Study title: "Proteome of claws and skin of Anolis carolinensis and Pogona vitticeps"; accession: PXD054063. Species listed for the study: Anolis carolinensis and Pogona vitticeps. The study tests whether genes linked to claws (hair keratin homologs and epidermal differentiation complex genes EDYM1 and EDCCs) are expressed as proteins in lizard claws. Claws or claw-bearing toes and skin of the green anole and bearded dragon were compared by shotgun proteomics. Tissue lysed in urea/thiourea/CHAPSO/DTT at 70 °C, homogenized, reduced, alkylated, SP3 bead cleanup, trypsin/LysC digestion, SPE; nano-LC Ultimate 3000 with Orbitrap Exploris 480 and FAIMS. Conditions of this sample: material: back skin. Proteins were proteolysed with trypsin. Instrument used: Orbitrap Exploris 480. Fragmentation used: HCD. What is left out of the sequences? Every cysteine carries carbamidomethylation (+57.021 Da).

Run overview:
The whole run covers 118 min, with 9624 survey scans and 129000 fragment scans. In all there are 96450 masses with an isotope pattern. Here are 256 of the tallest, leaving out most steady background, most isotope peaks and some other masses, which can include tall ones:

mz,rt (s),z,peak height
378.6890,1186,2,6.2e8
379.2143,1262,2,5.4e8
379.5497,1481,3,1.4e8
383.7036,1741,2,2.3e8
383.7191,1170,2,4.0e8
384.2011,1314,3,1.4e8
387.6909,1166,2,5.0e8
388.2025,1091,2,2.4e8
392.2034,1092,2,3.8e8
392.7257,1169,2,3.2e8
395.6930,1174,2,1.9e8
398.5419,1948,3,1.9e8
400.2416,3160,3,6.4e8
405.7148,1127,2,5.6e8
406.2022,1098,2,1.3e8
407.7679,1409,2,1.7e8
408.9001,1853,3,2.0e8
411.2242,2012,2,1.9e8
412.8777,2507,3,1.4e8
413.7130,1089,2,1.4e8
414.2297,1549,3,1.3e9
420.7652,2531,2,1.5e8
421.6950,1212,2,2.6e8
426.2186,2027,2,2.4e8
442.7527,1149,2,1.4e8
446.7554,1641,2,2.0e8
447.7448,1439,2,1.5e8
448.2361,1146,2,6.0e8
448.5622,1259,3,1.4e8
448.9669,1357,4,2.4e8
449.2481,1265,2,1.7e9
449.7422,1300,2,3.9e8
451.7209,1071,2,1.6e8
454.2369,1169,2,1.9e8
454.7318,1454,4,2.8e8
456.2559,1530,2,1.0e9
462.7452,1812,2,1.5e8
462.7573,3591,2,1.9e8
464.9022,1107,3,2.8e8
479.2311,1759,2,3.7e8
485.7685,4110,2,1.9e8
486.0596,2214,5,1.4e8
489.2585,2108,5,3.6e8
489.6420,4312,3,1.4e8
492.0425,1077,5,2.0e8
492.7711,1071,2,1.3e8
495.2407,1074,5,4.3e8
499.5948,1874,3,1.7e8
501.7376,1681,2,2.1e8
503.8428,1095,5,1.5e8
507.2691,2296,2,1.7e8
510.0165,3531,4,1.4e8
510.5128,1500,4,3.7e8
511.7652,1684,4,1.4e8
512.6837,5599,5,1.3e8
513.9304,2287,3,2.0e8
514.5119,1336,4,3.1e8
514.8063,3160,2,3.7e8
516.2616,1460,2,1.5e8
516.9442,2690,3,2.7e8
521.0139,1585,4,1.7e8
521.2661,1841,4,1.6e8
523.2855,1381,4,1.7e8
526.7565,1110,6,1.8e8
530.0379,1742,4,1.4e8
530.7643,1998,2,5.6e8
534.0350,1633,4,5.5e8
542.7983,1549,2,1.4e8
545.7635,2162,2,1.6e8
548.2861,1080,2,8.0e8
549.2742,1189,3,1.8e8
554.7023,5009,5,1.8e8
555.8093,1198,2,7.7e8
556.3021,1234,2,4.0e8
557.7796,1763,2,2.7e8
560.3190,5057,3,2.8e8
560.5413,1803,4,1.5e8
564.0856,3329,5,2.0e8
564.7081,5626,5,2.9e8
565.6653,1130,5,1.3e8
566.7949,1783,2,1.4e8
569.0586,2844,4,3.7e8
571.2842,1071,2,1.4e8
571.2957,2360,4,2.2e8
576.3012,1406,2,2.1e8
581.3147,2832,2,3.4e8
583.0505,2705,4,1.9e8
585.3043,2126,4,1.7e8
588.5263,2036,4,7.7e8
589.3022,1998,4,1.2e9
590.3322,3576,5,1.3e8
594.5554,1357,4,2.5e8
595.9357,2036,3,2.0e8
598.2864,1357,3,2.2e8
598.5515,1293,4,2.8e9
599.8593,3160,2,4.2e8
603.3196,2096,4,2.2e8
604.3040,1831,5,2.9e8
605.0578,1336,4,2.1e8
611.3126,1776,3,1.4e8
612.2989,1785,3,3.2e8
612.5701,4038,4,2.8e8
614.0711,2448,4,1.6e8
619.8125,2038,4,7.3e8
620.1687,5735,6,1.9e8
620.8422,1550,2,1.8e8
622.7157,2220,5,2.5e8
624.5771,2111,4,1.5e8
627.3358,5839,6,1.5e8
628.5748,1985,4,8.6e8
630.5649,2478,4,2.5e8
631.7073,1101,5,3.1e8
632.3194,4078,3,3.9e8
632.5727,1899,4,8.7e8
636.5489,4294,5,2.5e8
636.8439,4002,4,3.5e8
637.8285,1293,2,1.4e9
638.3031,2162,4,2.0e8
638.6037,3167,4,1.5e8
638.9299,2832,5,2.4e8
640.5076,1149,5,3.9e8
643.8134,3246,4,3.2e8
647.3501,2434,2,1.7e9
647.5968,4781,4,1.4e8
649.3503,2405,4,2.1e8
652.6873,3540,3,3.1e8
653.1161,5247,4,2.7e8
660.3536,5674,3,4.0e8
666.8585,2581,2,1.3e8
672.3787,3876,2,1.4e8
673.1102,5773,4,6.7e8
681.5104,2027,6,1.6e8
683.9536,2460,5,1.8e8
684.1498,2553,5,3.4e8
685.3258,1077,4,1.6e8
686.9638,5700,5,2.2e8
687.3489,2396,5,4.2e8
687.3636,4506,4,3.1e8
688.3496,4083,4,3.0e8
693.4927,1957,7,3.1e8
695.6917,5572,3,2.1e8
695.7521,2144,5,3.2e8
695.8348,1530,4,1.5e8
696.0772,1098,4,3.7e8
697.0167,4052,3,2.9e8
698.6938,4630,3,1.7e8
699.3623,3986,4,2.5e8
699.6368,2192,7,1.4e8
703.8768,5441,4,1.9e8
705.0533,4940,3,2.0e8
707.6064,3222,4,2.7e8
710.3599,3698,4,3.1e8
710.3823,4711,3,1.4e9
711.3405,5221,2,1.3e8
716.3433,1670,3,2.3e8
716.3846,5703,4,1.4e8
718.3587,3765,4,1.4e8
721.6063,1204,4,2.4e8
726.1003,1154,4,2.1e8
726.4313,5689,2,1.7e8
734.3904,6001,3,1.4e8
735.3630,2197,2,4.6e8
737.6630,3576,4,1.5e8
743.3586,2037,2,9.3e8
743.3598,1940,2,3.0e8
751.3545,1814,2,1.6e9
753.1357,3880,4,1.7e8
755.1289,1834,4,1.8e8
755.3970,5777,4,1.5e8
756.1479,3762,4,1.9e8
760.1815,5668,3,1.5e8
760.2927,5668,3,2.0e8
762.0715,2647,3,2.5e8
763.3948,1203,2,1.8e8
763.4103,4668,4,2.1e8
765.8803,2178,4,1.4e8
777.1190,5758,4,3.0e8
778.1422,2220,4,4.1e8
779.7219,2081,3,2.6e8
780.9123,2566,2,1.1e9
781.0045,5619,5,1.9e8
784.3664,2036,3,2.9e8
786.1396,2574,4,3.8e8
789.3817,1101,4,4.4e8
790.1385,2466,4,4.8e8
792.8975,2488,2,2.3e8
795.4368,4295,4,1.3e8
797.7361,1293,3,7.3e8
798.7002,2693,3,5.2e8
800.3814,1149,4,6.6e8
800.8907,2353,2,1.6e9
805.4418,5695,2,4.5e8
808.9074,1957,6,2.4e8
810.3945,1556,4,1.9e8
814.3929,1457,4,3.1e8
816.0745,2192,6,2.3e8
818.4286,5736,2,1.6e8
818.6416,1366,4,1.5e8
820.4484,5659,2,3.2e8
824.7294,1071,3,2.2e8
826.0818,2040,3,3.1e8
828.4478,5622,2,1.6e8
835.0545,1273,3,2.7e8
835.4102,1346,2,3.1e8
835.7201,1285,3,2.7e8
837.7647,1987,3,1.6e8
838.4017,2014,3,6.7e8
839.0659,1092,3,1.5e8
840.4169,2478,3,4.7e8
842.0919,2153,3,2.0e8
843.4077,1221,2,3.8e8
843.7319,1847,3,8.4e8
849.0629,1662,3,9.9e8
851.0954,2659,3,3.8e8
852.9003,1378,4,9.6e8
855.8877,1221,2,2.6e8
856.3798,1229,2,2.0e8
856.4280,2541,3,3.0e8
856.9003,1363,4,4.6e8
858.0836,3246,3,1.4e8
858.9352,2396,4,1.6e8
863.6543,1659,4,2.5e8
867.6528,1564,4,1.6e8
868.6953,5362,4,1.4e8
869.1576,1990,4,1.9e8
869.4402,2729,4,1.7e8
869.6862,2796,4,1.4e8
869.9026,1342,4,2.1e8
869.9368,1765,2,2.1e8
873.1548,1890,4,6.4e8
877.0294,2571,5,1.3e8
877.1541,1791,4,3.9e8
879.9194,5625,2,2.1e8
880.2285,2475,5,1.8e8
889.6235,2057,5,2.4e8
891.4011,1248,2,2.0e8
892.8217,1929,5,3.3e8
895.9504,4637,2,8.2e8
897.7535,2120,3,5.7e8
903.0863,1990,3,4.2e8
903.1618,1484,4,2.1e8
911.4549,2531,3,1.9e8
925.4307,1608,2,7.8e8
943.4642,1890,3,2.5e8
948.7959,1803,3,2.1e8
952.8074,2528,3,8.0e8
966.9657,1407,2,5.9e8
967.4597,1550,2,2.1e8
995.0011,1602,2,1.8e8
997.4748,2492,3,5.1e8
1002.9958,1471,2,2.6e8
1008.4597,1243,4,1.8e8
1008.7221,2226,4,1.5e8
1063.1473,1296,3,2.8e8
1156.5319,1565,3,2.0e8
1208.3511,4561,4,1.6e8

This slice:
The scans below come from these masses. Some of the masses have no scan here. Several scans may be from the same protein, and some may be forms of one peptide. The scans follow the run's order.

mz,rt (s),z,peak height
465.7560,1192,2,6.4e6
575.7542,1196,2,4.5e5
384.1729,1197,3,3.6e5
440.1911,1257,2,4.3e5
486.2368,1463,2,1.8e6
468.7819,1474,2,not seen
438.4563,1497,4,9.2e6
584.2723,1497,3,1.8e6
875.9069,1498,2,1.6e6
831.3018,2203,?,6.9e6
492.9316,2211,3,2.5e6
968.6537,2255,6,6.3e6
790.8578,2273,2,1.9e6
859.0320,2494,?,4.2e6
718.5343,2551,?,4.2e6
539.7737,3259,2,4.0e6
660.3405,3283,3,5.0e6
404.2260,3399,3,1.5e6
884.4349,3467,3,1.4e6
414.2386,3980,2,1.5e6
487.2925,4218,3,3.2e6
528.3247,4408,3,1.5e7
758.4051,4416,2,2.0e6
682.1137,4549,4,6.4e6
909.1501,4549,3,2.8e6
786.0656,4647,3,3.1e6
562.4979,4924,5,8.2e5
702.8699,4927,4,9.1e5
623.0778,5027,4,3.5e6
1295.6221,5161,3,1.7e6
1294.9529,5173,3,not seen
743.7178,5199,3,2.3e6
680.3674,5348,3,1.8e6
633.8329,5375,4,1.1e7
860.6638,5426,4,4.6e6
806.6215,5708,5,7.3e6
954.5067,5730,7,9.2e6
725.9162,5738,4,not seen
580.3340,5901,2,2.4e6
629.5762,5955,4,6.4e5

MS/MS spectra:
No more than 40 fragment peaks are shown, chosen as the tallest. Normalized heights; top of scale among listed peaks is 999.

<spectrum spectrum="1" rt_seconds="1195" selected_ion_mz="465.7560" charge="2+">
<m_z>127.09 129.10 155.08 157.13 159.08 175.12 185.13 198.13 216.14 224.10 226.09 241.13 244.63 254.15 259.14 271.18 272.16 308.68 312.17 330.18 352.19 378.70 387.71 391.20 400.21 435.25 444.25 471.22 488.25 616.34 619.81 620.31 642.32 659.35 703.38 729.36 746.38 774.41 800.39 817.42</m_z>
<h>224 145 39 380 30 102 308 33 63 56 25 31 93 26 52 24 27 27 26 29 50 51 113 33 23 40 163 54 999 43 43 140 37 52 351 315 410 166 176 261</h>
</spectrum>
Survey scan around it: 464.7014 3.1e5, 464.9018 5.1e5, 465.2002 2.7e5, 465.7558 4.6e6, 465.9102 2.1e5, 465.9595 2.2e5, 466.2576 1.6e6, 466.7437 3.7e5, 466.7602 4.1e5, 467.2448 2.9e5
Suggested sequence: IASK[Carbamyl]PSER
P(correct): 90%
Source protein: Collagen alpha-1(XII) chain isoform X1 (COL12A1, A0ABM5GDJ7)
Peak annotations: a2 157.13 | internal-AS 159.08 | y1 175.12 | b2 185.13 | internal-SK[Carbamyl]-H2O 241.13 | y4²⁺ 244.63 | b3-H2O 254.15 | internal-SK[Carbamyl] 259.14 | b3 272.16 | y5²⁺ 330.18 | b7²⁺ 378.70 | y3 391.20 | y7-H2O²⁺ 400.21 | y4-NH3 471.22 | y4 488.25 | y5-NH3 642.32 | y5 659.35 | y6-NH3 729.36 | y6 746.38 | y7-NH3 800.39 | y7 817.42

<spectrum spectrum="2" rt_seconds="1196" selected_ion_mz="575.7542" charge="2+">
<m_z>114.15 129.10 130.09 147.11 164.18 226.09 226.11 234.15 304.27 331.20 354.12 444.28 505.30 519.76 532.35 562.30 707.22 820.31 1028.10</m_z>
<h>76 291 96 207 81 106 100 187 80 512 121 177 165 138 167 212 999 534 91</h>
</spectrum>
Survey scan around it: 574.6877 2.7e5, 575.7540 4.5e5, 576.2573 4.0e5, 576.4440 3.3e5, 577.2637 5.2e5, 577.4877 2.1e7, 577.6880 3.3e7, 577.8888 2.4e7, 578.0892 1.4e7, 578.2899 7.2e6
Suggested sequence: DRCCDIPSK
P(correct): 99%
Source protein: Collagen alpha-1(XII) chain isoform X1 (COL12A1, A0ABM5GDJ7)
Peak annotations: y1-H2O 129.10 | y1-NH3 130.09 | y1 147.11 | y2 234.15 | y3 331.20 | b5²⁺ 354.12 | y4 444.28 | b5 707.22 | b6 820.31

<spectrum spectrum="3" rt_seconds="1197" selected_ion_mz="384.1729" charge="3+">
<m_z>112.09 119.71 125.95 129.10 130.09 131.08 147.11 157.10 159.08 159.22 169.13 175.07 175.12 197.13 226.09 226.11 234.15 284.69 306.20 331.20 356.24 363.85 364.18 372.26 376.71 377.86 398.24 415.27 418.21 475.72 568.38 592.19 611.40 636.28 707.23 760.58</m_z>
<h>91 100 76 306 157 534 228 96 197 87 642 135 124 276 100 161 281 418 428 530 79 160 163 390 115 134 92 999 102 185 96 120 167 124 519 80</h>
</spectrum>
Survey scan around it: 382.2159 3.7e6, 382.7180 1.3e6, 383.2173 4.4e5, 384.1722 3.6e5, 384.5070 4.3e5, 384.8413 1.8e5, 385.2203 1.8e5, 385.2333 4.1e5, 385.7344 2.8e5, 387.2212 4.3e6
The same neutral mass as scan 2, in a different charge state and at about the same time. Recurring here: scan 2's b5, y1, y2 and y3.
Suggested sequence: DRCCDIPSK
P(correct): 99%
Source protein: Collagen alpha-1(XII) chain isoform X1 (COL12A1, A0ABM5GDJ7)
Peak annotations: imm(R-NH3) 112.09 | y1-H2O 129.10 | y1-NH3 130.09 | y1 147.11 | y3-H2O²⁺ 157.10 | y2 234.15 | y3 331.20 | b5 707.23

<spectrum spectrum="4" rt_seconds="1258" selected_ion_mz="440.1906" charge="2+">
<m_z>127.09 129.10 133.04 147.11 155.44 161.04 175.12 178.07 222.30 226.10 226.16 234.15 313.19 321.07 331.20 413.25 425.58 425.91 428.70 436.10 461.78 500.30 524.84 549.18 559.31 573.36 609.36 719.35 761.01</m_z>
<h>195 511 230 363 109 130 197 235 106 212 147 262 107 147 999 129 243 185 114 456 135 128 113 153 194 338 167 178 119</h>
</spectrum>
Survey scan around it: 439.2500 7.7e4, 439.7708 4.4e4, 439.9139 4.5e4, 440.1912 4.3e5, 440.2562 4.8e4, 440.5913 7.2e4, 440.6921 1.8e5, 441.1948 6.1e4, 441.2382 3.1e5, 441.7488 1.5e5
Relative to scan 2, this peptide measures about 271.13 Da lighter. Shared peaks include scan 2's y1, y2 and y3. Shifted by that mass: scan 2's b5 to 436.10 (b3 here), b6 to 549.18 (b4 here).
Suggested sequence: CCDIPSK
P(correct): 99%
Source protein: Collagen alpha-1(XII) chain isoform X1 (COL12A1, A0ABM5GDJ7)
Peak annotations: y1-H2O 129.10 | a1 133.04 | y1 147.11 | y2 234.15 | y3-H2O 313.19 | b2 321.07 | y3 331.20 | b3 436.10 | b4 549.18 | y5 559.31 | y6 719.35

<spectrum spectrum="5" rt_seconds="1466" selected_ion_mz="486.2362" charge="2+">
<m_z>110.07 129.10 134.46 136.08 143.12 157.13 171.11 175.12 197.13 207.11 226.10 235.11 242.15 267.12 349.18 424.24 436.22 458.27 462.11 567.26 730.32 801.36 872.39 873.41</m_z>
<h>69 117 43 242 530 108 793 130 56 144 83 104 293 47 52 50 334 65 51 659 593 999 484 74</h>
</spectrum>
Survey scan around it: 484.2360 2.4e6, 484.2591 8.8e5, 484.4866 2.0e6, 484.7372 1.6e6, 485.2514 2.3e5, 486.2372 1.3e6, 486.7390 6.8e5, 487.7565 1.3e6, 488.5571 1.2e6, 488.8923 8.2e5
Suggested sequence: VAAYMSSSR
P(correct): 99%
Source protein: Glutathione S-transferase (LOC110087987, A0A6J0V297)
Peak annotations: imm(Y) 136.08 | a2 143.12 | b2 171.11 | y1 175.12 | internal-AY-CO 207.11 | internal-AY 235.11 | b3 242.15 | y3 349.18 | y4 436.22 | y5 567.26 | y6 730.32 | y7 801.36 | y8 872.39

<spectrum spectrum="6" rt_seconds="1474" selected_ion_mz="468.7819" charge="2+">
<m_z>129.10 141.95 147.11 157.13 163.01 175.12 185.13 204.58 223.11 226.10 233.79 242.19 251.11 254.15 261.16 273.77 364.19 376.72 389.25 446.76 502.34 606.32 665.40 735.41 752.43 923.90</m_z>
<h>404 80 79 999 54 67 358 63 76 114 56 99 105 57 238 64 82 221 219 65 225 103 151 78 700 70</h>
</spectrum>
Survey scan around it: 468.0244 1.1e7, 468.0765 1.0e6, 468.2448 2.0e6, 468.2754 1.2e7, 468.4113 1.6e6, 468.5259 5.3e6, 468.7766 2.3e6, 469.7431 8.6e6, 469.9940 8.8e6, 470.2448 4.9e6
Suggested sequence: ALSYIKNK
P(correct): 98%
Source protein: Collagen alpha-1(XII) chain isoform X1 (COL12A1, A0ABM5GDJ7)
Peak annotations: y1-H2O 129.10 | y1 147.11 | a2 157.13 | b2 185.13 | internal-SY-CO 223.11 | internal-IK 242.19 | internal-SY 251.11 | b3-H2O 254.15 | y2 261.16 | internal-LSY 364.19 | y6²⁺ 376.72 | y3 389.25 | y4 502.34 | y5 665.40 | y6-NH3 735.41 | y6 752.43

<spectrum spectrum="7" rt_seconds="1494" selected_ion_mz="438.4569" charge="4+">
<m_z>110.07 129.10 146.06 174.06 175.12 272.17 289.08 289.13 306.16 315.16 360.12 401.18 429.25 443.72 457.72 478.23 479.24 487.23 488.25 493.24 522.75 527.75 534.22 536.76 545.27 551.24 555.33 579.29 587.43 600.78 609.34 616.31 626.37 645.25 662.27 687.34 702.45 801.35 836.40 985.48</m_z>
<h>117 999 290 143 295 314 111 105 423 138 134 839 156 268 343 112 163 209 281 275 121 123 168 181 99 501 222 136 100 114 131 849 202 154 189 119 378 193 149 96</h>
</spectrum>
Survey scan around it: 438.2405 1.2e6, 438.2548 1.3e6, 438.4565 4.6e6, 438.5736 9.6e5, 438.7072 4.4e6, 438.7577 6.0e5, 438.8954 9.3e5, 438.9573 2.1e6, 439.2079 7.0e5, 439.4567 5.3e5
Suggested sequence: GDKGDRGDIASQNMMR
P(correct): 99%
Source protein: Collagen alpha-1(XII) chain isoform X1 (COL12A1, A0ABM5GDJ7)
Peak annotations: y1 175.12 | y2-NH3 289.13 | y2 306.16 | b6²⁺ 315.16 | b8²⁺ 401.18 | b9²⁺ 457.72 | b10²⁺ 493.24 | b11-H2O²⁺ 527.75 | y4-NH3 534.22 | b11²⁺ 536.76 | y4 551.24 | b12²⁺ 600.78 | y5-NH3 662.27 | b8 801.35 | b10 985.48

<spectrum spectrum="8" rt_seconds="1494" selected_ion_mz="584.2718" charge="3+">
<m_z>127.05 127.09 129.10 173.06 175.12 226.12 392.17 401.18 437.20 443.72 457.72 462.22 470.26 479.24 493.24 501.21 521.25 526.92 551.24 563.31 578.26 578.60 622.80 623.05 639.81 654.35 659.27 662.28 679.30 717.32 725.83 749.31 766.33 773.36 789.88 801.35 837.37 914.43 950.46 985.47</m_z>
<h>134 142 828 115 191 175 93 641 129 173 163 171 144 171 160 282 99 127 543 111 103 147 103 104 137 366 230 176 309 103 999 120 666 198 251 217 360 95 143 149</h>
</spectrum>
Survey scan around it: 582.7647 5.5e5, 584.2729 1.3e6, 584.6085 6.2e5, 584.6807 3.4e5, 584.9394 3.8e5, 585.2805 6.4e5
Same neutral mass as scan 7, at another charge and at about the same time. Recurring here: that scan's b8, b8²⁺, b9²⁺, b10, b10²⁺, y1 and y4.
Suggested sequence: GDKGDRGDIASQNMMR
P(correct): 99%
Source protein: Collagen alpha-1(XII) chain isoform X1 (COL12A1, A0ABM5GDJ7)
Peak annotations: b2 173.06 | y1 175.12 | b8-H2O²⁺ 392.17 | b8²⁺ 401.18 | y3 437.20 | b9²⁺ 457.72 | b10²⁺ 493.24 | y14³⁺ 526.92 | y4 551.24 | p-H2O³⁺ 578.26 | p-NH3³⁺ 578.60 | y11²⁺ 639.81 | y5-NH3 662.28 | y5 679.30 | y13-NH3²⁺ 717.32 | y13²⁺ 725.83 | y6-NH3 749.31 | y6 766.33 | y14²⁺ 789.88 | b8 801.35 | y7 837.37 | b9 914.43 | y8 950.46 | b10 985.47

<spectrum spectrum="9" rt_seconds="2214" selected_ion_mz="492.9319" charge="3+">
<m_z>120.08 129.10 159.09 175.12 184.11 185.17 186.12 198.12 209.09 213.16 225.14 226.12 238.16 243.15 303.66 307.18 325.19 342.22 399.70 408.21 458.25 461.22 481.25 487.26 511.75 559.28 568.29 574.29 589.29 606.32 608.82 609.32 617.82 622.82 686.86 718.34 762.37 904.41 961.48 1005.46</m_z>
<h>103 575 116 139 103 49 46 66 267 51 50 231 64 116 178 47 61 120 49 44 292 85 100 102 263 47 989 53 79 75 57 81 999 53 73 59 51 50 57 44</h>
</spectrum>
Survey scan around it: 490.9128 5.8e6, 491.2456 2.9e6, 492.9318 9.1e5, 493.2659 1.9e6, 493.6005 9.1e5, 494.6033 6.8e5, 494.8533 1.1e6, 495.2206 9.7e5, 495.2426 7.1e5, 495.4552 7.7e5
Suggested sequence: NKVLTWESGMRR
P(correct): 99%
Source protein: Collagen alpha-1(XII) chain isoform X1 (COL12A1, A0ABM5GDJ7)
Peak annotations: imm(W) 159.09 | y1 175.12 | internal-VL-CO 185.17 | internal-VL 213.16 | b2-H2O 225.14 | b2-NH3 226.12 | b2 243.15 | y5²⁺ 303.66 | b3-NH3 325.19 | b3 342.22 | y7²⁺ 461.22 | p-NH3³⁺ 487.26 | y8²⁺ 511.75 | y9-H2O²⁺ 559.28 | y9²⁺ 568.29 | y5-NH3 589.29 | y5 606.32 | y10-H2O²⁺ 608.82 | y10-H2O²⁺ isotope 609.32 | y10²⁺ 617.82 | y7-NH3 904.41 | y8-NH3 1005.46

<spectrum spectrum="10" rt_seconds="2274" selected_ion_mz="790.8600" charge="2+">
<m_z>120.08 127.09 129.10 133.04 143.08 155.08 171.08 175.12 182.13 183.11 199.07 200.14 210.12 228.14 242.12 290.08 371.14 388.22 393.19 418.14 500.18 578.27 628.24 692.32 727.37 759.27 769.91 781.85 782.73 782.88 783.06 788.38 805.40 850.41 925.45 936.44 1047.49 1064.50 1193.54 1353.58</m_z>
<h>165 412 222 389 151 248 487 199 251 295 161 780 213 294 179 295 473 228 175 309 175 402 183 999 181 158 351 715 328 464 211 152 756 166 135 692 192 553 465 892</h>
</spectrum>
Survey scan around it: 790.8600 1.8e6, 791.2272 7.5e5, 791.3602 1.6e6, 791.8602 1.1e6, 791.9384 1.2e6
Suggested sequence: QVCEQMINGQMSR
P(correct): 99%
Source protein: Collagen alpha-1(XII) chain isoform X1 (COL12A1, A0ABM5GDJ7)
Peak annotations: imm(C(cam)) 133.04 | y1 175.12 | a2 200.14 | b2-H2O 210.12 | b2 228.14 | internal-CE 290.08 | b3-NH3 371.14 | y3 393.19 | internal-CEQ 418.14 | b4-NH3 500.18 | y5 578.27 | b5-NH3 628.24 | y6 692.32 | p-H2O²⁺ 781.85 | y7-NH3 788.38 | y7 805.40 | y8 936.44 | y9 1064.50 | y10 1193.54 | y11 1353.58

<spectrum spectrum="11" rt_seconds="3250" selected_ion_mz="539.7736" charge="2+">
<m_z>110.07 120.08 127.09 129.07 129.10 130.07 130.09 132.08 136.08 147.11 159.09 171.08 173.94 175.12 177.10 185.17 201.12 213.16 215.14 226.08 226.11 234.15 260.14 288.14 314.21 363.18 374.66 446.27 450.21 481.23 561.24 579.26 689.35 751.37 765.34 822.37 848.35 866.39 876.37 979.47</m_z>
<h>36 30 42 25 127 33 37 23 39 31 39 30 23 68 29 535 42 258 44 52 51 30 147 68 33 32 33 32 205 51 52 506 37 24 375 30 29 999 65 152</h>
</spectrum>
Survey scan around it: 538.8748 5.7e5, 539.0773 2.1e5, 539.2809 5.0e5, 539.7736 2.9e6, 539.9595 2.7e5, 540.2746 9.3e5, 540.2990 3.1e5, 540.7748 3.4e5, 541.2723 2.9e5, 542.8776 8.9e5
Suggested sequence: VLTWESGMR
P(correct): 99%
Source protein: Collagen alpha-1(XII) chain isoform X1 (COL12A1, A0ABM5GDJ7)
Peak annotations: imm(W) 159.09 | y1 175.12 | a2 185.17 | b2 213.16 | internal-LT 215.14 | internal-TW-CO 260.14 | internal-TW 288.14 | b3 314.21 | y3 363.18 | y6-NH3²⁺ 374.66 | y4 450.21 | y8-H2O²⁺ 481.23 | y5-H2O 561.24 | y5 579.26 | y6 765.34 | y7 866.39 | y8 979.47

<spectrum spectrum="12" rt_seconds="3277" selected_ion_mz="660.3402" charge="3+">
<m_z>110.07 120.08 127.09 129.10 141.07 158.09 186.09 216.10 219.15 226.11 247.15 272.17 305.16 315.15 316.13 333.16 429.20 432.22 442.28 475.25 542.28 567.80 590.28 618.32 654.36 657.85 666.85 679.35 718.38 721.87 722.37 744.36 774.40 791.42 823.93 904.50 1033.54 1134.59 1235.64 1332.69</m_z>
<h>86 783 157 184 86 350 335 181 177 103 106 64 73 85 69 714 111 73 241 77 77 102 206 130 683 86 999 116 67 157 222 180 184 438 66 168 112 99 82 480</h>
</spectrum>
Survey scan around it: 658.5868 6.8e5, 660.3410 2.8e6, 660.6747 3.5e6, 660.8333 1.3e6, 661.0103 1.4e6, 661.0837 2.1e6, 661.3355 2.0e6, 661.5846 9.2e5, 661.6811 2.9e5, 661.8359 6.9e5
Suggested sequence: NAFVSQPTTEIHPDGLPR
P(correct): 99%
Source protein: Collagen alpha-1(XII) chain isoform X1 (COL12A1, A0ABM5GDJ7)
Peak annotations: imm(H) 110.07 | imm(F) 120.08 | a2 158.09 | b2 186.09 | internal-SQ 216.10 | internal-FV-CO 219.15 | internal-FV 247.15 | y2 272.17 | a3 305.16 | b3-H2O 315.15 | b3-NH3 316.13 | b3 333.16 | b4 432.22 | y4 442.28 | internal-PTTEI 542.28 | y10²⁺ 567.80 | y11²⁺ 618.32 | y6 654.36 | y12-H2O²⁺ 657.85 | y12²⁺ 666.85 | y13-H2O²⁺ 721.87 | y13-NH3²⁺ 722.37 | y14²⁺ 774.40 | y7 791.42 | y15²⁺ 823.93 | y8 904.50 | y9 1033.54 | y10 1134.59 | y11 1235.64 | y12 1332.69

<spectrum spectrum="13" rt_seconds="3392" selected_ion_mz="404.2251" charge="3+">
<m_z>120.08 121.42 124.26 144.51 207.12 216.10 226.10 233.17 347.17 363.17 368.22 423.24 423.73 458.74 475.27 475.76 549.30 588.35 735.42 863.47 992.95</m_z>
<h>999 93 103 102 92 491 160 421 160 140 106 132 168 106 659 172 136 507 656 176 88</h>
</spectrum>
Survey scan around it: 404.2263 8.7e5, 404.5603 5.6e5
Suggested sequence: LFSQFLGDRK
P(correct): 99%
Source protein: Glutathione S-transferase (LOC110087987, A0A6J0V297)
Peak annotations: imm(F) 120.08 | internal-SQ 216.10 | a2 233.17 | internal-FSQ 363.17 | y6²⁺ 368.22 | y7-H2O²⁺ 423.24 | y7-NH3²⁺ 423.73 | y4 475.27 | y8²⁺ 475.76 | y9²⁺ 549.30 | y5 588.35 | y6 735.42 | y7 863.47

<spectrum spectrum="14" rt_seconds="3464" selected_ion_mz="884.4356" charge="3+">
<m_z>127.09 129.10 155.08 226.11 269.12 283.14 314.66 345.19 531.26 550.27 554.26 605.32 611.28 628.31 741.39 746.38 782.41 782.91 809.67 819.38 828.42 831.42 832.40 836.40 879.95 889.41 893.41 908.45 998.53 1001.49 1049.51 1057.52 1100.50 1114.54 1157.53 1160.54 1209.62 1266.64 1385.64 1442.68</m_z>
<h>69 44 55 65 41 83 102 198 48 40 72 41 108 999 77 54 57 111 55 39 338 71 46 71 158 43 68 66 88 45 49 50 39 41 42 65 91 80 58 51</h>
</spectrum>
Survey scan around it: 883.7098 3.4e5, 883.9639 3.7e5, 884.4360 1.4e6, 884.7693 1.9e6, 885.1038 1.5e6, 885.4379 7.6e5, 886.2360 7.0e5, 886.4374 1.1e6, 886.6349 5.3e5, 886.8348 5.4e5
Suggested sequence: GDVGPQGPQGPP[Oxidation]GPQGPNGLSIPGEP[Oxidation]GR
P(correct): 70%
Source protein: Collagen alpha-1(XII) chain isoform X1 (COL12A1, A0ABM5GDJ7), if the peptide is right
Peak annotations: internal-GP-CO 127.09 | internal-GP 155.08 | internal-GPN 269.12 | internal-GPQ 283.14 | y6²⁺ 314.66 | y3 345.19 | y5 531.26 | internal-PQGPP[Oxidation]G 550.27 | b6 554.26 | y12²⁺ 605.32 | b7 611.28 | y6 628.31 | y7 741.39 | y15²⁺ 746.38 | y8 828.42 | y17²⁺ 831.42 | b9 836.40 | y18²⁺ 879.95 | b10 893.41 | y19²⁺ 908.45 | y10 998.53 | y22²⁺ 1049.51 | b13 1160.54 | y12 1209.62 | y13 1266.64 | b15 1385.64 | b16 1442.68

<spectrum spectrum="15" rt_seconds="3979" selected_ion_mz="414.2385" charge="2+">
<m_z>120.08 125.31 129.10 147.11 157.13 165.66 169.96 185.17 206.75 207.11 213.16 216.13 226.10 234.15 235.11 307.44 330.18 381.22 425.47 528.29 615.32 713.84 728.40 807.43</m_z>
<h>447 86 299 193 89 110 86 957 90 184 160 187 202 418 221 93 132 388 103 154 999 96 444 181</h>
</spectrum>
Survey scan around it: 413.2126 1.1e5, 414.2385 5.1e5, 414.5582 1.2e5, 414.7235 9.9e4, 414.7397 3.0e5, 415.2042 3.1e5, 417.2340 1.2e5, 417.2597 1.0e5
Suggested sequence: VLSFFSK
P(correct): 99%
Source protein: Collagen alpha-1(XII) chain isoform X1 (COL12A1, A0ABM5GDJ7)
Peak annotations: imm(F) 120.08 | y1-H2O 129.10 | y1 147.11 | a2 185.17 | internal-SF-CO 207.11 | b2 213.16 | y2-H2O 216.13 | y2 234.15 | internal-SF 235.11 | y3 381.22 | y5 615.32 | y6 728.40

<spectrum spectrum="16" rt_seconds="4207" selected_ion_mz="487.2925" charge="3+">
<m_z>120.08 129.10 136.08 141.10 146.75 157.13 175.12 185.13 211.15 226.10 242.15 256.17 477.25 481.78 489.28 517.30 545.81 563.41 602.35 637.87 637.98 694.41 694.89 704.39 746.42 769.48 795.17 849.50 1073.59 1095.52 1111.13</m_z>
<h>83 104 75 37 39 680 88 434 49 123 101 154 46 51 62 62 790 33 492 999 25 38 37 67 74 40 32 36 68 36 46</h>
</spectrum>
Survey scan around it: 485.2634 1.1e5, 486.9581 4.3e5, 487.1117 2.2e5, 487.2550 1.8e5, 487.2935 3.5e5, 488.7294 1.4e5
Suggested sequence: ALALGALQNIRYR at M+1
P(correct): 99%
Source protein: Collagen alpha-1(XII) chain isoform X1 (COL12A1, A0ABM5GDJ7)
Peak annotations: imm(Y) 136.08 | a2 157.13 | y1 175.12 | b2 185.13 | internal-LQ 242.15 | b3 256.17 | y3-NH3 477.25 | y7²⁺ 481.78 | y8²⁺ 517.30 | y9²⁺ 545.81 | y10²⁺ 602.35 | y11²⁺ 637.87 | y12²⁺ 694.41 | y5-NH3 704.39 | y9-NH3 1073.59

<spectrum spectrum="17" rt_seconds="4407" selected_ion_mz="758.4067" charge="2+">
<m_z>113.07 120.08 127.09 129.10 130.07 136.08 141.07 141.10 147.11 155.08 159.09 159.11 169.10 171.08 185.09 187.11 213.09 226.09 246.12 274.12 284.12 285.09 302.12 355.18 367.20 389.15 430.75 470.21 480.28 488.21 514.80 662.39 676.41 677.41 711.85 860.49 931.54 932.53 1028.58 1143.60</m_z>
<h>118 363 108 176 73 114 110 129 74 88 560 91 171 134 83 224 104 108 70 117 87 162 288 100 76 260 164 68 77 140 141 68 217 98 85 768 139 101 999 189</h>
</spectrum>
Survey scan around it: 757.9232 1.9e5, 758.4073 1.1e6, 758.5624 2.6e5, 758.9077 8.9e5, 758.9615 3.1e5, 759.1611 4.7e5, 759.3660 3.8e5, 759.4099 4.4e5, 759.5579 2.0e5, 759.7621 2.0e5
Suggested sequence: VSWDPAPSPVLGYK
P(correct): 90%
Source protein: Collagen alpha-1(XII) chain isoform X1 (COL12A1, A0ABM5GDJ7)
Peak annotations: y1-H2O 129.10 | imm(Y) 136.08 | y1 147.11 | imm(W) 159.09 | a2 159.11 | b2-H2O 169.10 | internal-PS 185.09 | b2 187.11 | internal-DP 213.09 | internal-SW-CO 246.12 | internal-SW 274.12 | internal-DPA 284.12 | internal-WD 302.12 | b3-H2O 355.18 | y3 367.20 | internal-SWD 389.15 | y8²⁺ 430.75 | b4-H2O 470.21 | y4 480.28 | b4 488.21 | y10²⁺ 514.80 | y6 676.41 | y8 860.49 | y9 931.54 | y10 1028.58 | y11 1143.60

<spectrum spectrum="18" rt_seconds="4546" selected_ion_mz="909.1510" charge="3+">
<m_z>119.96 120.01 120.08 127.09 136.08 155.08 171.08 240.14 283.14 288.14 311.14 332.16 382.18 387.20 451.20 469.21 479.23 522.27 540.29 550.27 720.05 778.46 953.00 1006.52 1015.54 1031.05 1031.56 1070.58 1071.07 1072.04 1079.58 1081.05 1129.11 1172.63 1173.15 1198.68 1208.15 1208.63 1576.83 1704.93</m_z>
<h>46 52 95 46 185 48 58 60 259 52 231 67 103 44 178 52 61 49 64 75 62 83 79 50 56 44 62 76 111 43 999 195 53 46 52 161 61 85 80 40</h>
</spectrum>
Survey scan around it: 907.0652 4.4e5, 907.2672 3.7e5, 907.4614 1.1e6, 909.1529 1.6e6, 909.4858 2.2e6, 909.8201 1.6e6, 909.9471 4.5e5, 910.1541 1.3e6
Suggested sequence: YFASVPGVSLQSGSFPSHVAYRLQK
P(correct): 90%
Source protein: Collagen alpha-1(XII) chain isoform X1 (COL12A1, A0ABM5GDJ7)
Peak annotations: imm(F) 120.08 | internal-PG-CO 127.09 | imm(Y) 136.08 | internal-PG 155.08 | a2 283.14 | b2 311.14 | internal-SFP 332.16 | b3 382.18 | b4-H2O 451.20 | b4 469.21 | b5-H2O 550.27 | y6 778.46 | y17²⁺ 953.00 | y19²⁺ 1031.05 | y19²⁺ isotope 1031.56 | y20-H2O²⁺ 1070.58 | y20-NH3²⁺ 1071.07 | y20²⁺ 1079.58 | y21²⁺ 1129.11 | y22²⁺ 1172.63 | y10 1198.68 | y23²⁺ 1208.15 | y14 1576.83

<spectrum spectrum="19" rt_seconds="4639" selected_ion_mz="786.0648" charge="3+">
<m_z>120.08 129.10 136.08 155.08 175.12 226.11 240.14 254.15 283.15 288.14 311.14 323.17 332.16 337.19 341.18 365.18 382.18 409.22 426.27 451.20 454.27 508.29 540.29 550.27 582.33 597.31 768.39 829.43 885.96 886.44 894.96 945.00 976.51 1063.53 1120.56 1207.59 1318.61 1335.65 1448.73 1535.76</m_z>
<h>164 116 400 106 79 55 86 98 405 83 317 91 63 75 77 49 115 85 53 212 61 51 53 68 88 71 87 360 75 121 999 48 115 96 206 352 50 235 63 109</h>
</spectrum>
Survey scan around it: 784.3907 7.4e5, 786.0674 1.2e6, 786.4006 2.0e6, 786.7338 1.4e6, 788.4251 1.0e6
Compared with scan 18, this peptide measures about 369.26 Da lighter. Recurring here: scan 18's b2 and b3. Shifted by that mass, divided by the ion's charge: scan 18's y10 to 829.43 (y7 here), y14 to 1207.59 (y11 here), y20²⁺ to 894.96 (y17²⁺ here).
Suggested sequence: YFASVPGVSLQSGSFPSHVAYR
P(correct): 99%
Source protein: Collagen alpha-1(XII) chain isoform X1 (COL12A1, A0ABM5GDJ7)
Peak annotations: imm(F) 120.08 | imm(Y) 136.08 | internal-PG 155.08 | y1 175.12 | internal-VPG 254.15 | a2 283.15 | b2 311.14 | internal-SFP 332.16 | internal-SVPG 341.18 | b3 382.18 | y3 409.22 | b4-H2O 451.20 | internal-PGVSL 454.27 | y4 508.29 | b5-H2O 550.27 | internal-PGVSLQ 582.33 | y14²⁺ 768.39 | y7 829.43 | y17-H2O²⁺ 885.96 | y17-NH3²⁺ 886.44 | y17²⁺ 894.96 | y8 976.51 | y9 1063.53 | y10 1120.56 | y11 1207.59 | y12-NH3 1318.61 | y12 1335.65 | y13 1448.73 | y14 1535.76

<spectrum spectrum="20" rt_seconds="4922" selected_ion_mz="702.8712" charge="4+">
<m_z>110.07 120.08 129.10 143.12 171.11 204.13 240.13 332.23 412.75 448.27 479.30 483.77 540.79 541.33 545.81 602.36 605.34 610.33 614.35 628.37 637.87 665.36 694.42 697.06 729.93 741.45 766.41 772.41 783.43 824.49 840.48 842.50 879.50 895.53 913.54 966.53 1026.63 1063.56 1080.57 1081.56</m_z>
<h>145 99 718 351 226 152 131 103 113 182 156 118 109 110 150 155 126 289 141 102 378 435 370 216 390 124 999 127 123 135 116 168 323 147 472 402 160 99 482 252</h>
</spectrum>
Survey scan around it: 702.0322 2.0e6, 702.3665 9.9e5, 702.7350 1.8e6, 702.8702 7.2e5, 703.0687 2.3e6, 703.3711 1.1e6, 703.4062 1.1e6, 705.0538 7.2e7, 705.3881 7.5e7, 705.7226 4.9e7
Suggested sequence: SEFHLNTYDDKALALGALQNIRYR
P(correct): 60%
Source protein: Collagen alpha-1(XII) chain isoform X1 (COL12A1, A0ABM5GDJ7), if the peptide is right
Peak annotations: imm(H) 110.07 | imm(F) 120.08 | y9²⁺ 545.81 | y10²⁺ 602.36 | y11²⁺ 637.87 | y12²⁺ 694.42 | y13²⁺ 729.93 | y15-H2O²⁺ 842.50
Probably mixed in: AVEKLSITALNSLTGEFKGK/3 at m/z 702.73, with b2 171.11 | y2 204.13 | y3 332.23 | y4 479.30 | b6 628.37 | y6 665.36 | y7 766.41 | y8 879.50 | b9 913.54 | y9 966.53 | b10 1026.63 | y10 1080.57

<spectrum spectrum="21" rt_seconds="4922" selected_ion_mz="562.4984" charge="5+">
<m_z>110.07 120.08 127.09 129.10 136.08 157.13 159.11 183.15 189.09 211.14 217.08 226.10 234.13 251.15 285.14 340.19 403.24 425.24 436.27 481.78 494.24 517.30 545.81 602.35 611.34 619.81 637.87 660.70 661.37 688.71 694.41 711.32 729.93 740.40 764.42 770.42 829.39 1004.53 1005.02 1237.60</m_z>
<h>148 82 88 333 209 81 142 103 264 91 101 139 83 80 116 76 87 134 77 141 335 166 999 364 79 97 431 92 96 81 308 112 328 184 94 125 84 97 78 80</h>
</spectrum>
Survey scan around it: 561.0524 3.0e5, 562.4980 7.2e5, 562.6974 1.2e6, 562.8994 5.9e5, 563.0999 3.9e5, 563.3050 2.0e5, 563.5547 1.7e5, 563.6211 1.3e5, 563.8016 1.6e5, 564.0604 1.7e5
Suggested sequence: SEFHLNTYDDKALALGALQNIRYR
P(correct): 90%
Source protein: Collagen alpha-1(XII) chain isoform X1 (COL12A1, A0ABM5GDJ7)
Peak annotations: imm(H) 110.07 | imm(F) 120.08 | imm(Y) 136.08 | a2 189.09 | b2 217.08 | internal-HL 251.15 | internal-FH 285.14 | y6²⁺ 425.24 | y7²⁺ 481.78 | y8²⁺ 517.30 | y9²⁺ 545.81 | y10²⁺ 602.35 | y11²⁺ 637.87 | y17³⁺ 660.70 | y12²⁺ 694.41 | b12²⁺ 711.32 | y13²⁺ 729.93 | b7 829.39

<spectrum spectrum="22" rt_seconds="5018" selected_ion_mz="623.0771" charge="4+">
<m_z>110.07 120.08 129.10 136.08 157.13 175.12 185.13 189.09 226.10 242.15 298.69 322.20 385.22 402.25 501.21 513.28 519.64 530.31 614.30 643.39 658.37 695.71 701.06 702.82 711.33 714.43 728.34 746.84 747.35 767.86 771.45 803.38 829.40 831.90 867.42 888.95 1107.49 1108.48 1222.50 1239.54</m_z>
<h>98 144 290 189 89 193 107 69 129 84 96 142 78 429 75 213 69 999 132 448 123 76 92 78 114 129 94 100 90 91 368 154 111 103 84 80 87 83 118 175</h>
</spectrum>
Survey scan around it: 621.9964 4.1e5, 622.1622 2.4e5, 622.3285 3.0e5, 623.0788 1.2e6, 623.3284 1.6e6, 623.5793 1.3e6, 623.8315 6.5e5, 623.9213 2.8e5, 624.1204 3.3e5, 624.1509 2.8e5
Suggested sequence: SEFHLNTYDDKALALGALQNIR
P(correct): 99%
Source protein: Collagen alpha-1(XII) chain isoform X1 (COL12A1, A0ABM5GDJ7)
Peak annotations: imm(H) 110.07 | imm(F) 120.08 | imm(Y) 136.08 | internal-AL-CO 157.13 | y1 175.12 | internal-AL 185.13 | a2 189.09 | internal-LQ 242.15 | y5²⁺ 322.20 | y3-NH3 385.22 | y3 402.25 | b4 501.21 | y4-NH3 513.28 | y4 530.31 | b5 614.30 | y5 643.39 | b12²⁺ 711.33 | y6 714.43 | b6 728.34 | b13²⁺ 767.86 | y7 771.45 | b14²⁺ 803.38 | b9 1107.49 | b10 1222.50

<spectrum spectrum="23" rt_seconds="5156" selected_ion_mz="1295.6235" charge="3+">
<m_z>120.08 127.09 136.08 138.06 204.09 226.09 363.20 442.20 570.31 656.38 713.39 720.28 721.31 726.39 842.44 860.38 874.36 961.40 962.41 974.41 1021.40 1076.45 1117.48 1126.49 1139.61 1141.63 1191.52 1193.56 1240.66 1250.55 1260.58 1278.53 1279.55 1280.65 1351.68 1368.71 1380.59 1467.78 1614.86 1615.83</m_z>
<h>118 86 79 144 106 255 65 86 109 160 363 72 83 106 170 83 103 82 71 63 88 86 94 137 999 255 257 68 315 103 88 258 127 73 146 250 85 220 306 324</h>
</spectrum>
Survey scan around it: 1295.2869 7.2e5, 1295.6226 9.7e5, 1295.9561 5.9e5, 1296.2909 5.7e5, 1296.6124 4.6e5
Suggested sequence: GTETSHCFTGLSPDTQYDATVFVQTPSLEGPPVSTR at M+2
P(correct): 90%
Source protein: Collagen alpha-1(XII) chain isoform X1 (COL12A1, A0ABM5GDJ7)
Peak annotations: imm(F) 120.08 | imm(Y) 136.08 | y3 363.20 | y11²⁺ 570.31 | y6 656.38 | y7 713.39 | internal-PDTQYD 720.28 | y8 842.44 | b16²⁺ 860.38 | b9 1021.40 | b20-H2O²⁺ 1076.45 | b21-NH3²⁺ 1126.49 | y11 1139.61 | b11 1191.52 | y12 1240.66 | a12 1250.55 | b12 1278.53 | y13-NH3 1351.68 | y13 1368.71 | y14 1467.78 | y15 1614.86

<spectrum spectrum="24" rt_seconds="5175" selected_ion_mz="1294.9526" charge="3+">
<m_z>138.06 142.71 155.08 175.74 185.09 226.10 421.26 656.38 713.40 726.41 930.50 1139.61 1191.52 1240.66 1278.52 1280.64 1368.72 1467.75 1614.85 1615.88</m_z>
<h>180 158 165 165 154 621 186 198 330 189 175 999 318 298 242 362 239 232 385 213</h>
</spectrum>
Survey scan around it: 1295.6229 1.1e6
Suggested sequence: GTETSHCFTGLSPDTQYDATVFVQTPSLEGPPVSTR
P(correct): 90%
Source protein: Collagen alpha-1(XII) chain isoform X1 (COL12A1, A0ABM5GDJ7)
Peak annotations: internal-GP 155.08 | internal-SP 185.09 | y6 656.38 | y7 713.40 | y11 1139.61 | b11 1191.52 | y12 1240.66 | y13 1368.72 | y15 1614.85

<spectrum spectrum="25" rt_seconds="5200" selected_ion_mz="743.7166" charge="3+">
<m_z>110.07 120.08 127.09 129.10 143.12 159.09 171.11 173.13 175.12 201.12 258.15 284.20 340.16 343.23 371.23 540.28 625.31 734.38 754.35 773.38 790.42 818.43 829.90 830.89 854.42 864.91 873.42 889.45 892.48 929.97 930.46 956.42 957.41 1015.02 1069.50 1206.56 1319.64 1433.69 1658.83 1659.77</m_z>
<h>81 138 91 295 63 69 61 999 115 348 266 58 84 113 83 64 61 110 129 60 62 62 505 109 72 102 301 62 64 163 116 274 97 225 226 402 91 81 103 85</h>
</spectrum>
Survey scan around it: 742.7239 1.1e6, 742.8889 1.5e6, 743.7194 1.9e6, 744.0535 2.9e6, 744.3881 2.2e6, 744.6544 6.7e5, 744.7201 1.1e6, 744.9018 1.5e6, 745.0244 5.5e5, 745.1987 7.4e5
Suggested sequence: TVGLLSPQNIHISDEWYTR
P(correct): 99%
Source protein: Collagen alpha-1(XII) chain isoform X1 (COL12A1, A0ABM5GDJ7)
Peak annotations: imm(H) 110.07 | internal-GL-CO 143.12 | imm(W) 159.09 | internal-GL 171.11 | a2 173.13 | y1 175.12 | b2 201.12 | b3 258.15 | internal-GLL 284.20 | internal-PQN 340.16 | a4 343.23 | b4 371.23 | y4 625.31 | y5 754.35 | y13²⁺ 829.90 | y14-NH3²⁺ 864.91 | y14²⁺ 873.42 | b9-H2O 892.48 | y15²⁺ 929.97 | y7 956.42 | y17²⁺ 1015.02 | y8 1069.50 | y9 1206.56 | y10 1319.64 | y11 1433.69 | y13 1658.83

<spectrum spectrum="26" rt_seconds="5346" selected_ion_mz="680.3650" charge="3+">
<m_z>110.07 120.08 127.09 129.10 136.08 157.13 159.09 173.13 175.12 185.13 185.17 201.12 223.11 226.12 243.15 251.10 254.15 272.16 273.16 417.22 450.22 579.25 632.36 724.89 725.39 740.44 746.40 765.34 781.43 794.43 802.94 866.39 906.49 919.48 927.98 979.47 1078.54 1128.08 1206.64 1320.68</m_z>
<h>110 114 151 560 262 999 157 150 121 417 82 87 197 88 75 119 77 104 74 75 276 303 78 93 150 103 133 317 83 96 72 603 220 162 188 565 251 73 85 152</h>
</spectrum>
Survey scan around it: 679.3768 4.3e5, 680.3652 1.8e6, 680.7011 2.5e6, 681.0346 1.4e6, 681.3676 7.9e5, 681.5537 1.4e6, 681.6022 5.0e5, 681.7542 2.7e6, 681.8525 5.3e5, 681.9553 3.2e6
Relative to scan 11, this peptide measures about 960.54 Da heavier. Recurring here: that scan's y1, y4, y5, y6, y7 and y8.
Suggested sequence: ALSYIK[Carbamyl]NKVLTWESGMR
P(correct): 90%
Source protein: Collagen alpha-1(XII) chain isoform X1 (COL12A1, A0ABM5GDJ7)
Peak annotations: imm(Y) 136.08 | a2 157.13 | imm(W) 159.09 | internal-LS-CO 173.13 | y1 175.12 | b2 185.13 | internal-LS 201.12 | internal-SY-CO 223.11 | internal-NK 243.15 | internal-SY 251.10 | b3-H2O 254.15 | b3 272.16 | b4-H2O 417.22 | y4 450.22 | y5 579.25 | y12²⁺ 746.40 | y6 765.34 | y13-NH3²⁺ 794.43 | y13²⁺ 802.94 | y7 866.39 | y15-NH3²⁺ 919.48 | y15²⁺ 927.98 | y8 979.47 | y9 1078.54 | y10 1206.64 | y11 1320.68

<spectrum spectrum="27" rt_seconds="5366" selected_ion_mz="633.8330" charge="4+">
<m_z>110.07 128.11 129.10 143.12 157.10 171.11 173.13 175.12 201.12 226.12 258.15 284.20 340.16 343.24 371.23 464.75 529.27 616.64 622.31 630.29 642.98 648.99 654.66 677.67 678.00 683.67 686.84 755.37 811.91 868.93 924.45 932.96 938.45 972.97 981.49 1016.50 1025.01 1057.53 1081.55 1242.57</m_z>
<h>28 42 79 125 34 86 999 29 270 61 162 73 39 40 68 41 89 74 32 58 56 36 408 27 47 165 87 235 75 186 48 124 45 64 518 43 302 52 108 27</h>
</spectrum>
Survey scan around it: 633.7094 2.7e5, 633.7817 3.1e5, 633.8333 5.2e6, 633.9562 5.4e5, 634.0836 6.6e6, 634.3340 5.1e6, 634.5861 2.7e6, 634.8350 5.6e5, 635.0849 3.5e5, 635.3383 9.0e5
Relative to scan 25, this peptide measures about 303.17 Da heavier. Shared peaks include scan 25's b2, b3, b4 and y1. Moved by the same mass, divided by the ion's charge: scan 25's y5 to 1057.53 (y7 here), y13²⁺ to 981.49 (y15²⁺ here), y14²⁺ to 1025.01 (y16²⁺ here), y15²⁺ to 1081.55 (y17²⁺ here).
Suggested sequence: TVGLLSPQNIHISDEWYTRFR
P(correct): 99%
Source protein: Collagen alpha-1(XII) chain isoform X1 (COL12A1, A0ABM5GDJ7)
Peak annotations: imm(H) 110.07 | internal-VG-CO 129.10 | internal-GL-CO 143.12 | internal-VG 157.10 | internal-GL 171.11 | a2 173.13 | y1 175.12 | b2 201.12 | b3 258.15 | internal-GLL 284.20 | internal-PQN 340.16 | a4 343.24 | b4 371.23 | y6²⁺ 464.75 | y7²⁺ 529.27 | y14³⁺ 622.31 | y9²⁺ 630.29 | y15³⁺ 654.66 | y16³⁺ 683.67 | y10²⁺ 686.84 | y11²⁺ 755.37 | y12²⁺ 811.91 | y13²⁺ 868.93 | y14-NH3²⁺ 924.45 | y14²⁺ 932.96 | y15-NH3²⁺ 972.97 | y15²⁺ 981.49 | y16-NH3²⁺ 1016.50 | y16²⁺ 1025.01 | y7 1057.53 | y17²⁺ 1081.55

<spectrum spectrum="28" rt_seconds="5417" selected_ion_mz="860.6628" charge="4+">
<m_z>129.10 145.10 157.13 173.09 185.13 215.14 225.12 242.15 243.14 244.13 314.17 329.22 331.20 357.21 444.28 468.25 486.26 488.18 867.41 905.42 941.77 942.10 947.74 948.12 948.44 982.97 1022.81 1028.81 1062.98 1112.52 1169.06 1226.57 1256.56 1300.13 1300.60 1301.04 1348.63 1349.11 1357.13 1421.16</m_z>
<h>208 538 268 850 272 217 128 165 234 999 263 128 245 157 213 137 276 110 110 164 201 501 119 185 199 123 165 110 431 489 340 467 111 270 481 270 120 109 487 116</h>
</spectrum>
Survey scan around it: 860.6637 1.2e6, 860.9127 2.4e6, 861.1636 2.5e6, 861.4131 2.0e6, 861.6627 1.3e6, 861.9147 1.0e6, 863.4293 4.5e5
Suggested sequence: TAALEIQNFDIVCNAVWTSRDRCCDIPSK
P(correct): 90%
Source protein: Collagen alpha-1(XII) chain isoform X1 (COL12A1, A0ABM5GDJ7)
Peak annotations: y1-H2O 129.10 | a2 145.10 | internal-AL-CO 157.13 | b2 173.09 | internal-AL 185.13 | internal-LE-CO 215.14 | internal-LE-H2O 225.12 | internal-IQ 242.15 | internal-LE 243.14 | b3 244.13 | y3-NH3 314.17 | a4 329.22 | y3 331.20 | b4 357.21 | y4 444.28 | b5-H2O 468.25 | b5 486.26 | y16²⁺ 982.97 | y17²⁺ 1062.98 | y18²⁺ 1112.52 | y19²⁺ 1169.06 | y20²⁺ 1226.57 | y22²⁺ 1357.13 | y23²⁺ 1421.16

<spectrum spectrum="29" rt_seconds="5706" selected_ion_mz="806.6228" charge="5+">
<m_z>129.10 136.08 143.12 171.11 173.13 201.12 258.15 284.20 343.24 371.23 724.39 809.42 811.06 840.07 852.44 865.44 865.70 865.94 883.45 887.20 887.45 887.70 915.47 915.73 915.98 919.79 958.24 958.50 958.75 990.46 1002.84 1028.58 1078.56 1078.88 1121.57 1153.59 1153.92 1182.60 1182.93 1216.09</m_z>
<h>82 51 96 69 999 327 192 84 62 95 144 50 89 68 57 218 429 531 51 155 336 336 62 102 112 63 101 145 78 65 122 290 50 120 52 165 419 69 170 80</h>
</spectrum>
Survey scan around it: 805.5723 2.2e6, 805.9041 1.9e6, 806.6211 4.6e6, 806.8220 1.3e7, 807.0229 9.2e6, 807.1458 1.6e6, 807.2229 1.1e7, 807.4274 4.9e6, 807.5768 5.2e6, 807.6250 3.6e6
Compared with scan 27, the neutral mass is about 1496.77 Da heavier. The peaks in common include that scan's b2, b3 and b4. Shifted by that mass, divided by the ion's charge: scan 27's y15³⁺ to 1153.59 (y29³⁺ here), y16³⁺ to 1182.60 (y30³⁺ here).
Suggested sequence: TVGLLSPQNIHISDEWYTRFRVSWDPAPSPVLGYK
P(correct): 60%
Source protein: Collagen alpha-1(XII) chain isoform X1 (COL12A1, A0ABM5GDJ7), if the peptide is right
Peak annotations: y1-H2O 129.10 | imm(Y) 136.08 | a2 173.13 | b2 201.12 | b3 258.15 | internal-GLL 284.20 | a4 343.24 | b4 371.23 | b16-NH3²⁺ 887.45 | y25³⁺ 1002.84 | y10 1028.58 | y27³⁺ 1078.56 | y27³⁺ isotope 1078.88 | y29³⁺ 1153.59 | y29³⁺ isotope 1153.92 | y30³⁺ 1182.60 | y30³⁺ isotope 1182.93

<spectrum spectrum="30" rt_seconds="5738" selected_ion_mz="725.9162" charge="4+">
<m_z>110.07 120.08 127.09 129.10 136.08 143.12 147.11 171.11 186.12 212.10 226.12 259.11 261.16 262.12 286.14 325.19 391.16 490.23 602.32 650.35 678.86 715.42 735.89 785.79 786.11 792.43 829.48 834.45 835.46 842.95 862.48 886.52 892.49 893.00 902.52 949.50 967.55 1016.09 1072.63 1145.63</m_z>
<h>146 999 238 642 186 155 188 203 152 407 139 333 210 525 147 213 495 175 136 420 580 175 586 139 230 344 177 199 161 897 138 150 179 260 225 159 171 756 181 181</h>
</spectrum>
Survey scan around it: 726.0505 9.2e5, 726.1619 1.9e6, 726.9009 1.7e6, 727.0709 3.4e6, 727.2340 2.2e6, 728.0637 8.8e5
Suggested sequence: LGLDFPNLPYLIDGKTKLTQSNAILR
P(correct): 90%
Source protein: Glutathione S-transferase (LOC110087987, A0A6J0V297)
Peak annotations: imm(F) 120.08 | imm(Y) 136.08 | a2 143.12 | b2 171.11 | internal-GLD 286.14 | internal-PNL 325.19 | internal-PYLID 602.32 | y13²⁺ 715.42 | y21³⁺ 785.79 | y15²⁺ 829.48 | y8 902.52 | b9-H2O 949.50 | y17²⁺ 967.55 | y18²⁺ 1016.09 | y19²⁺ 1072.63

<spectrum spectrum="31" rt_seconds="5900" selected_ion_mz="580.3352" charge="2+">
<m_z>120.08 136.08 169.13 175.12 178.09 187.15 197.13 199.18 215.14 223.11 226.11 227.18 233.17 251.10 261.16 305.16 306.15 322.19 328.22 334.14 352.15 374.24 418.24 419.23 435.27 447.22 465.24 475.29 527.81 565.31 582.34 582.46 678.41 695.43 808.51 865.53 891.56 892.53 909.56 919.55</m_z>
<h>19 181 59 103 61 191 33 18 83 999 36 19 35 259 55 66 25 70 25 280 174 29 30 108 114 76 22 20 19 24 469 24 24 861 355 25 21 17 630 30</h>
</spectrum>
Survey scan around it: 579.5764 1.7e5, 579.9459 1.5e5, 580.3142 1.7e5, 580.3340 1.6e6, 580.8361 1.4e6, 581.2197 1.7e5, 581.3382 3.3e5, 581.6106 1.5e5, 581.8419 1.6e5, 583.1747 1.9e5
Suggested sequence: SYTIIFLFR
P(correct): 99%
Source protein: Collagen alpha-1(XII) chain isoform X1 (COL12A1, A0ABM5GDJ7)
Peak annotations: imm(F) 120.08 | imm(Y) 136.08 | y1 175.12 | internal-TI-CO 187.15 | internal-TI-H2O 197.13 | internal-II-CO 199.18 | internal-TI 215.14 | a2 223.11 | internal-II 227.18 | internal-IF-CO 233.17 | b2 251.10 | internal-IF 261.16 | y2-NH3 305.16 | y2 322.19 | internal-TII 328.22 | b3-H2O 334.14 | b3 352.15 | internal-IIF 374.24 | y3-NH3 418.24 | y3 435.27 | b4-H2O 447.22 | b4 465.24 | internal-TIIF 475.29 | y8-H2O²⁺ 527.81 | y4-NH3 565.31 | y4 582.34 | y5 695.43 | y6 808.51 | y7-NH3 892.53 | y7 909.56

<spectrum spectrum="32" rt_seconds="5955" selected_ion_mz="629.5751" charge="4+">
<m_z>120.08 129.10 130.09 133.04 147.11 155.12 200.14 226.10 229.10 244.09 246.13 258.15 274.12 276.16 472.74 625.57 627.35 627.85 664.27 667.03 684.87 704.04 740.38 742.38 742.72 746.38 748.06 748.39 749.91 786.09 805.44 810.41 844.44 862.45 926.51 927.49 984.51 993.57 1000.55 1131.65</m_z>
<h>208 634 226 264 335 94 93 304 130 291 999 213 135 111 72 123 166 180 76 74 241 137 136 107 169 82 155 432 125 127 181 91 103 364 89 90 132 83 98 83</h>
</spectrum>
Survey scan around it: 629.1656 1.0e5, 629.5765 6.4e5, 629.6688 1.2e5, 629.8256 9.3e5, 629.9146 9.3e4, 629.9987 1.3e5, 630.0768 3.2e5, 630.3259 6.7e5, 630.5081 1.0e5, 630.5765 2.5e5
Suggested sequence: CLDQFKNLQDFLTRFEALEK
P(correct): 90%
Source protein: Glutathione S-transferase (LOC110087987, A0A6J0V297)
Peak annotations: imm(F) 120.08 | y1-H2O 129.10 | y1-NH3 130.09 | a1 133.04 | y1 147.11 | internal-DQ 244.09 | a2 246.13 | y2-H2O 258.15 | b2 274.12 | y2 276.16 | y10²⁺ 627.35 | y10²⁺ isotope 627.85 | b5 664.27 | y16³⁺ 667.03 | y11²⁺ 684.87 | y12-NH3²⁺ 740.38 | y18³⁺ 748.06 | y13²⁺ 805.44 | y14²⁺ 862.45 | y15²⁺ 926.51

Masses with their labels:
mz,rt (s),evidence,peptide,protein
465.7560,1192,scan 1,IASK[Carbamyl]PSER,COL12A1
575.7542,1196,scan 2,DRCCDIPSK,COL12A1
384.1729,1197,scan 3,DRCCDIPSK,COL12A1
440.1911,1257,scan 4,CCDIPSK,COL12A1
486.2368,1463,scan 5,VAAYMSSSR,Glutathione S-transferase (A0A6J0V297)
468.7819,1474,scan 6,ALSYIKNK,COL12A1
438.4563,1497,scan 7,GDKGDRGDIASQNMMR,COL12A1
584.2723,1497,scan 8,GDKGDRGDIASQNMMR,COL12A1
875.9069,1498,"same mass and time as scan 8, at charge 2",GDKGDRGDIASQNMMR,COL12A1
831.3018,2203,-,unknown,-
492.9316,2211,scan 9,NKVLTWESGMRR,COL12A1
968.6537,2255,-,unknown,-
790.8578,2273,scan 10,QVCEQMINGQMSR,COL12A1
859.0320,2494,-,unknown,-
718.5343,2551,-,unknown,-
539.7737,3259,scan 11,VLTWESGMR,COL12A1
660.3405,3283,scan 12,NAFVSQPTTEIHPDGLPR,COL12A1
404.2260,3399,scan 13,LFSQFLGDRK,Glutathione S-transferase (A0A6J0V297)
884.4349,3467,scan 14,GDVGPQGPQGPP[Oxidation]GPQGPNGLSIPGEP[Oxidation]GR (uncertain),"COL12A1, if the peptide is right"
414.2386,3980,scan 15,VLSFFSK,COL12A1
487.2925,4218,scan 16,ALALGALQNIRYR at M+1,COL12A1
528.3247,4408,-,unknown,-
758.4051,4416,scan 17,VSWDPAPSPVLGYK,COL12A1
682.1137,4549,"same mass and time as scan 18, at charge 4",YFASVPGVSLQSGSFPSHVAYRLQK,COL12A1
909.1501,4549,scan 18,YFASVPGVSLQSGSFPSHVAYRLQK,COL12A1
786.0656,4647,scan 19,YFASVPGVSLQSGSFPSHVAYR,COL12A1
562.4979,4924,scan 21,SEFHLNTYDDKALALGALQNIRYR,COL12A1
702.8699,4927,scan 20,SEFHLNTYDDKALALGALQNIRYR (uncertain),"COL12A1, if the peptide is right"
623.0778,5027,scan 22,SEFHLNTYDDKALALGALQNIR,COL12A1
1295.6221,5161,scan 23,GTETSHCFTGLSPDTQYDATVFVQTPSLEGPPVSTR at M+2,COL12A1
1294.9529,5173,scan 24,GTETSHCFTGLSPDTQYDATVFVQTPSLEGPPVSTR,COL12A1
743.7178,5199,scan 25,TVGLLSPQNIHISDEWYTR,COL12A1
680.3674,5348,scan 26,ALSYIK[Carbamyl]NKVLTWESGMR,COL12A1
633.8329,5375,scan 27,TVGLLSPQNIHISDEWYTRFR,COL12A1
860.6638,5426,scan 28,TAALEIQNFDIVCNAVWTSRDRCCDIPSK,COL12A1
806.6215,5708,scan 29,TVGLLSPQNIHISDEWYTRFRVSWDPAPSPVLGYK (uncertain),"COL12A1, if the peptide is right"
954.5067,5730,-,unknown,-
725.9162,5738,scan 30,LGLDFPNLPYLIDGKTKLTQSNAILR,Glutathione S-transferase (A0A6J0V297)
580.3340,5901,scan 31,SYTIIFLFR,COL12A1
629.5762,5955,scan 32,CLDQFKNLQDFLTRFEALEK,Glutathione S-transferase (A0A6J0V297)

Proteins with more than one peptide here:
- Scans 1, 2, 3, 4, 6, 7, 8, 9, 10, 11, 12, 15, 16, 17, 18, 19, 21, 22, 23, 24, 25, 26, 27, 28 and 31: 22 peptides of Collagen alpha-1(XII) chain isoform X1 (COL12A1, A0ABM5GDJ7). These scans cover residues 2117-2151, 2256-2291, 2378-2401, 2410-2427, 2475-2482, 2537-2588, 2622-2628, 2702-2730, 2894-2909 and 2914-2926 of its 3124 residues. Scans 14, 20 and 29 may belong here too.
- Scans 5, 13, 30 and 32: 4 peptides of Glutathione S-transferase (LOC110087987, A0A6J0V297). These scans cover residues 53-78, 137-146 and 174-202 of its 220 residues.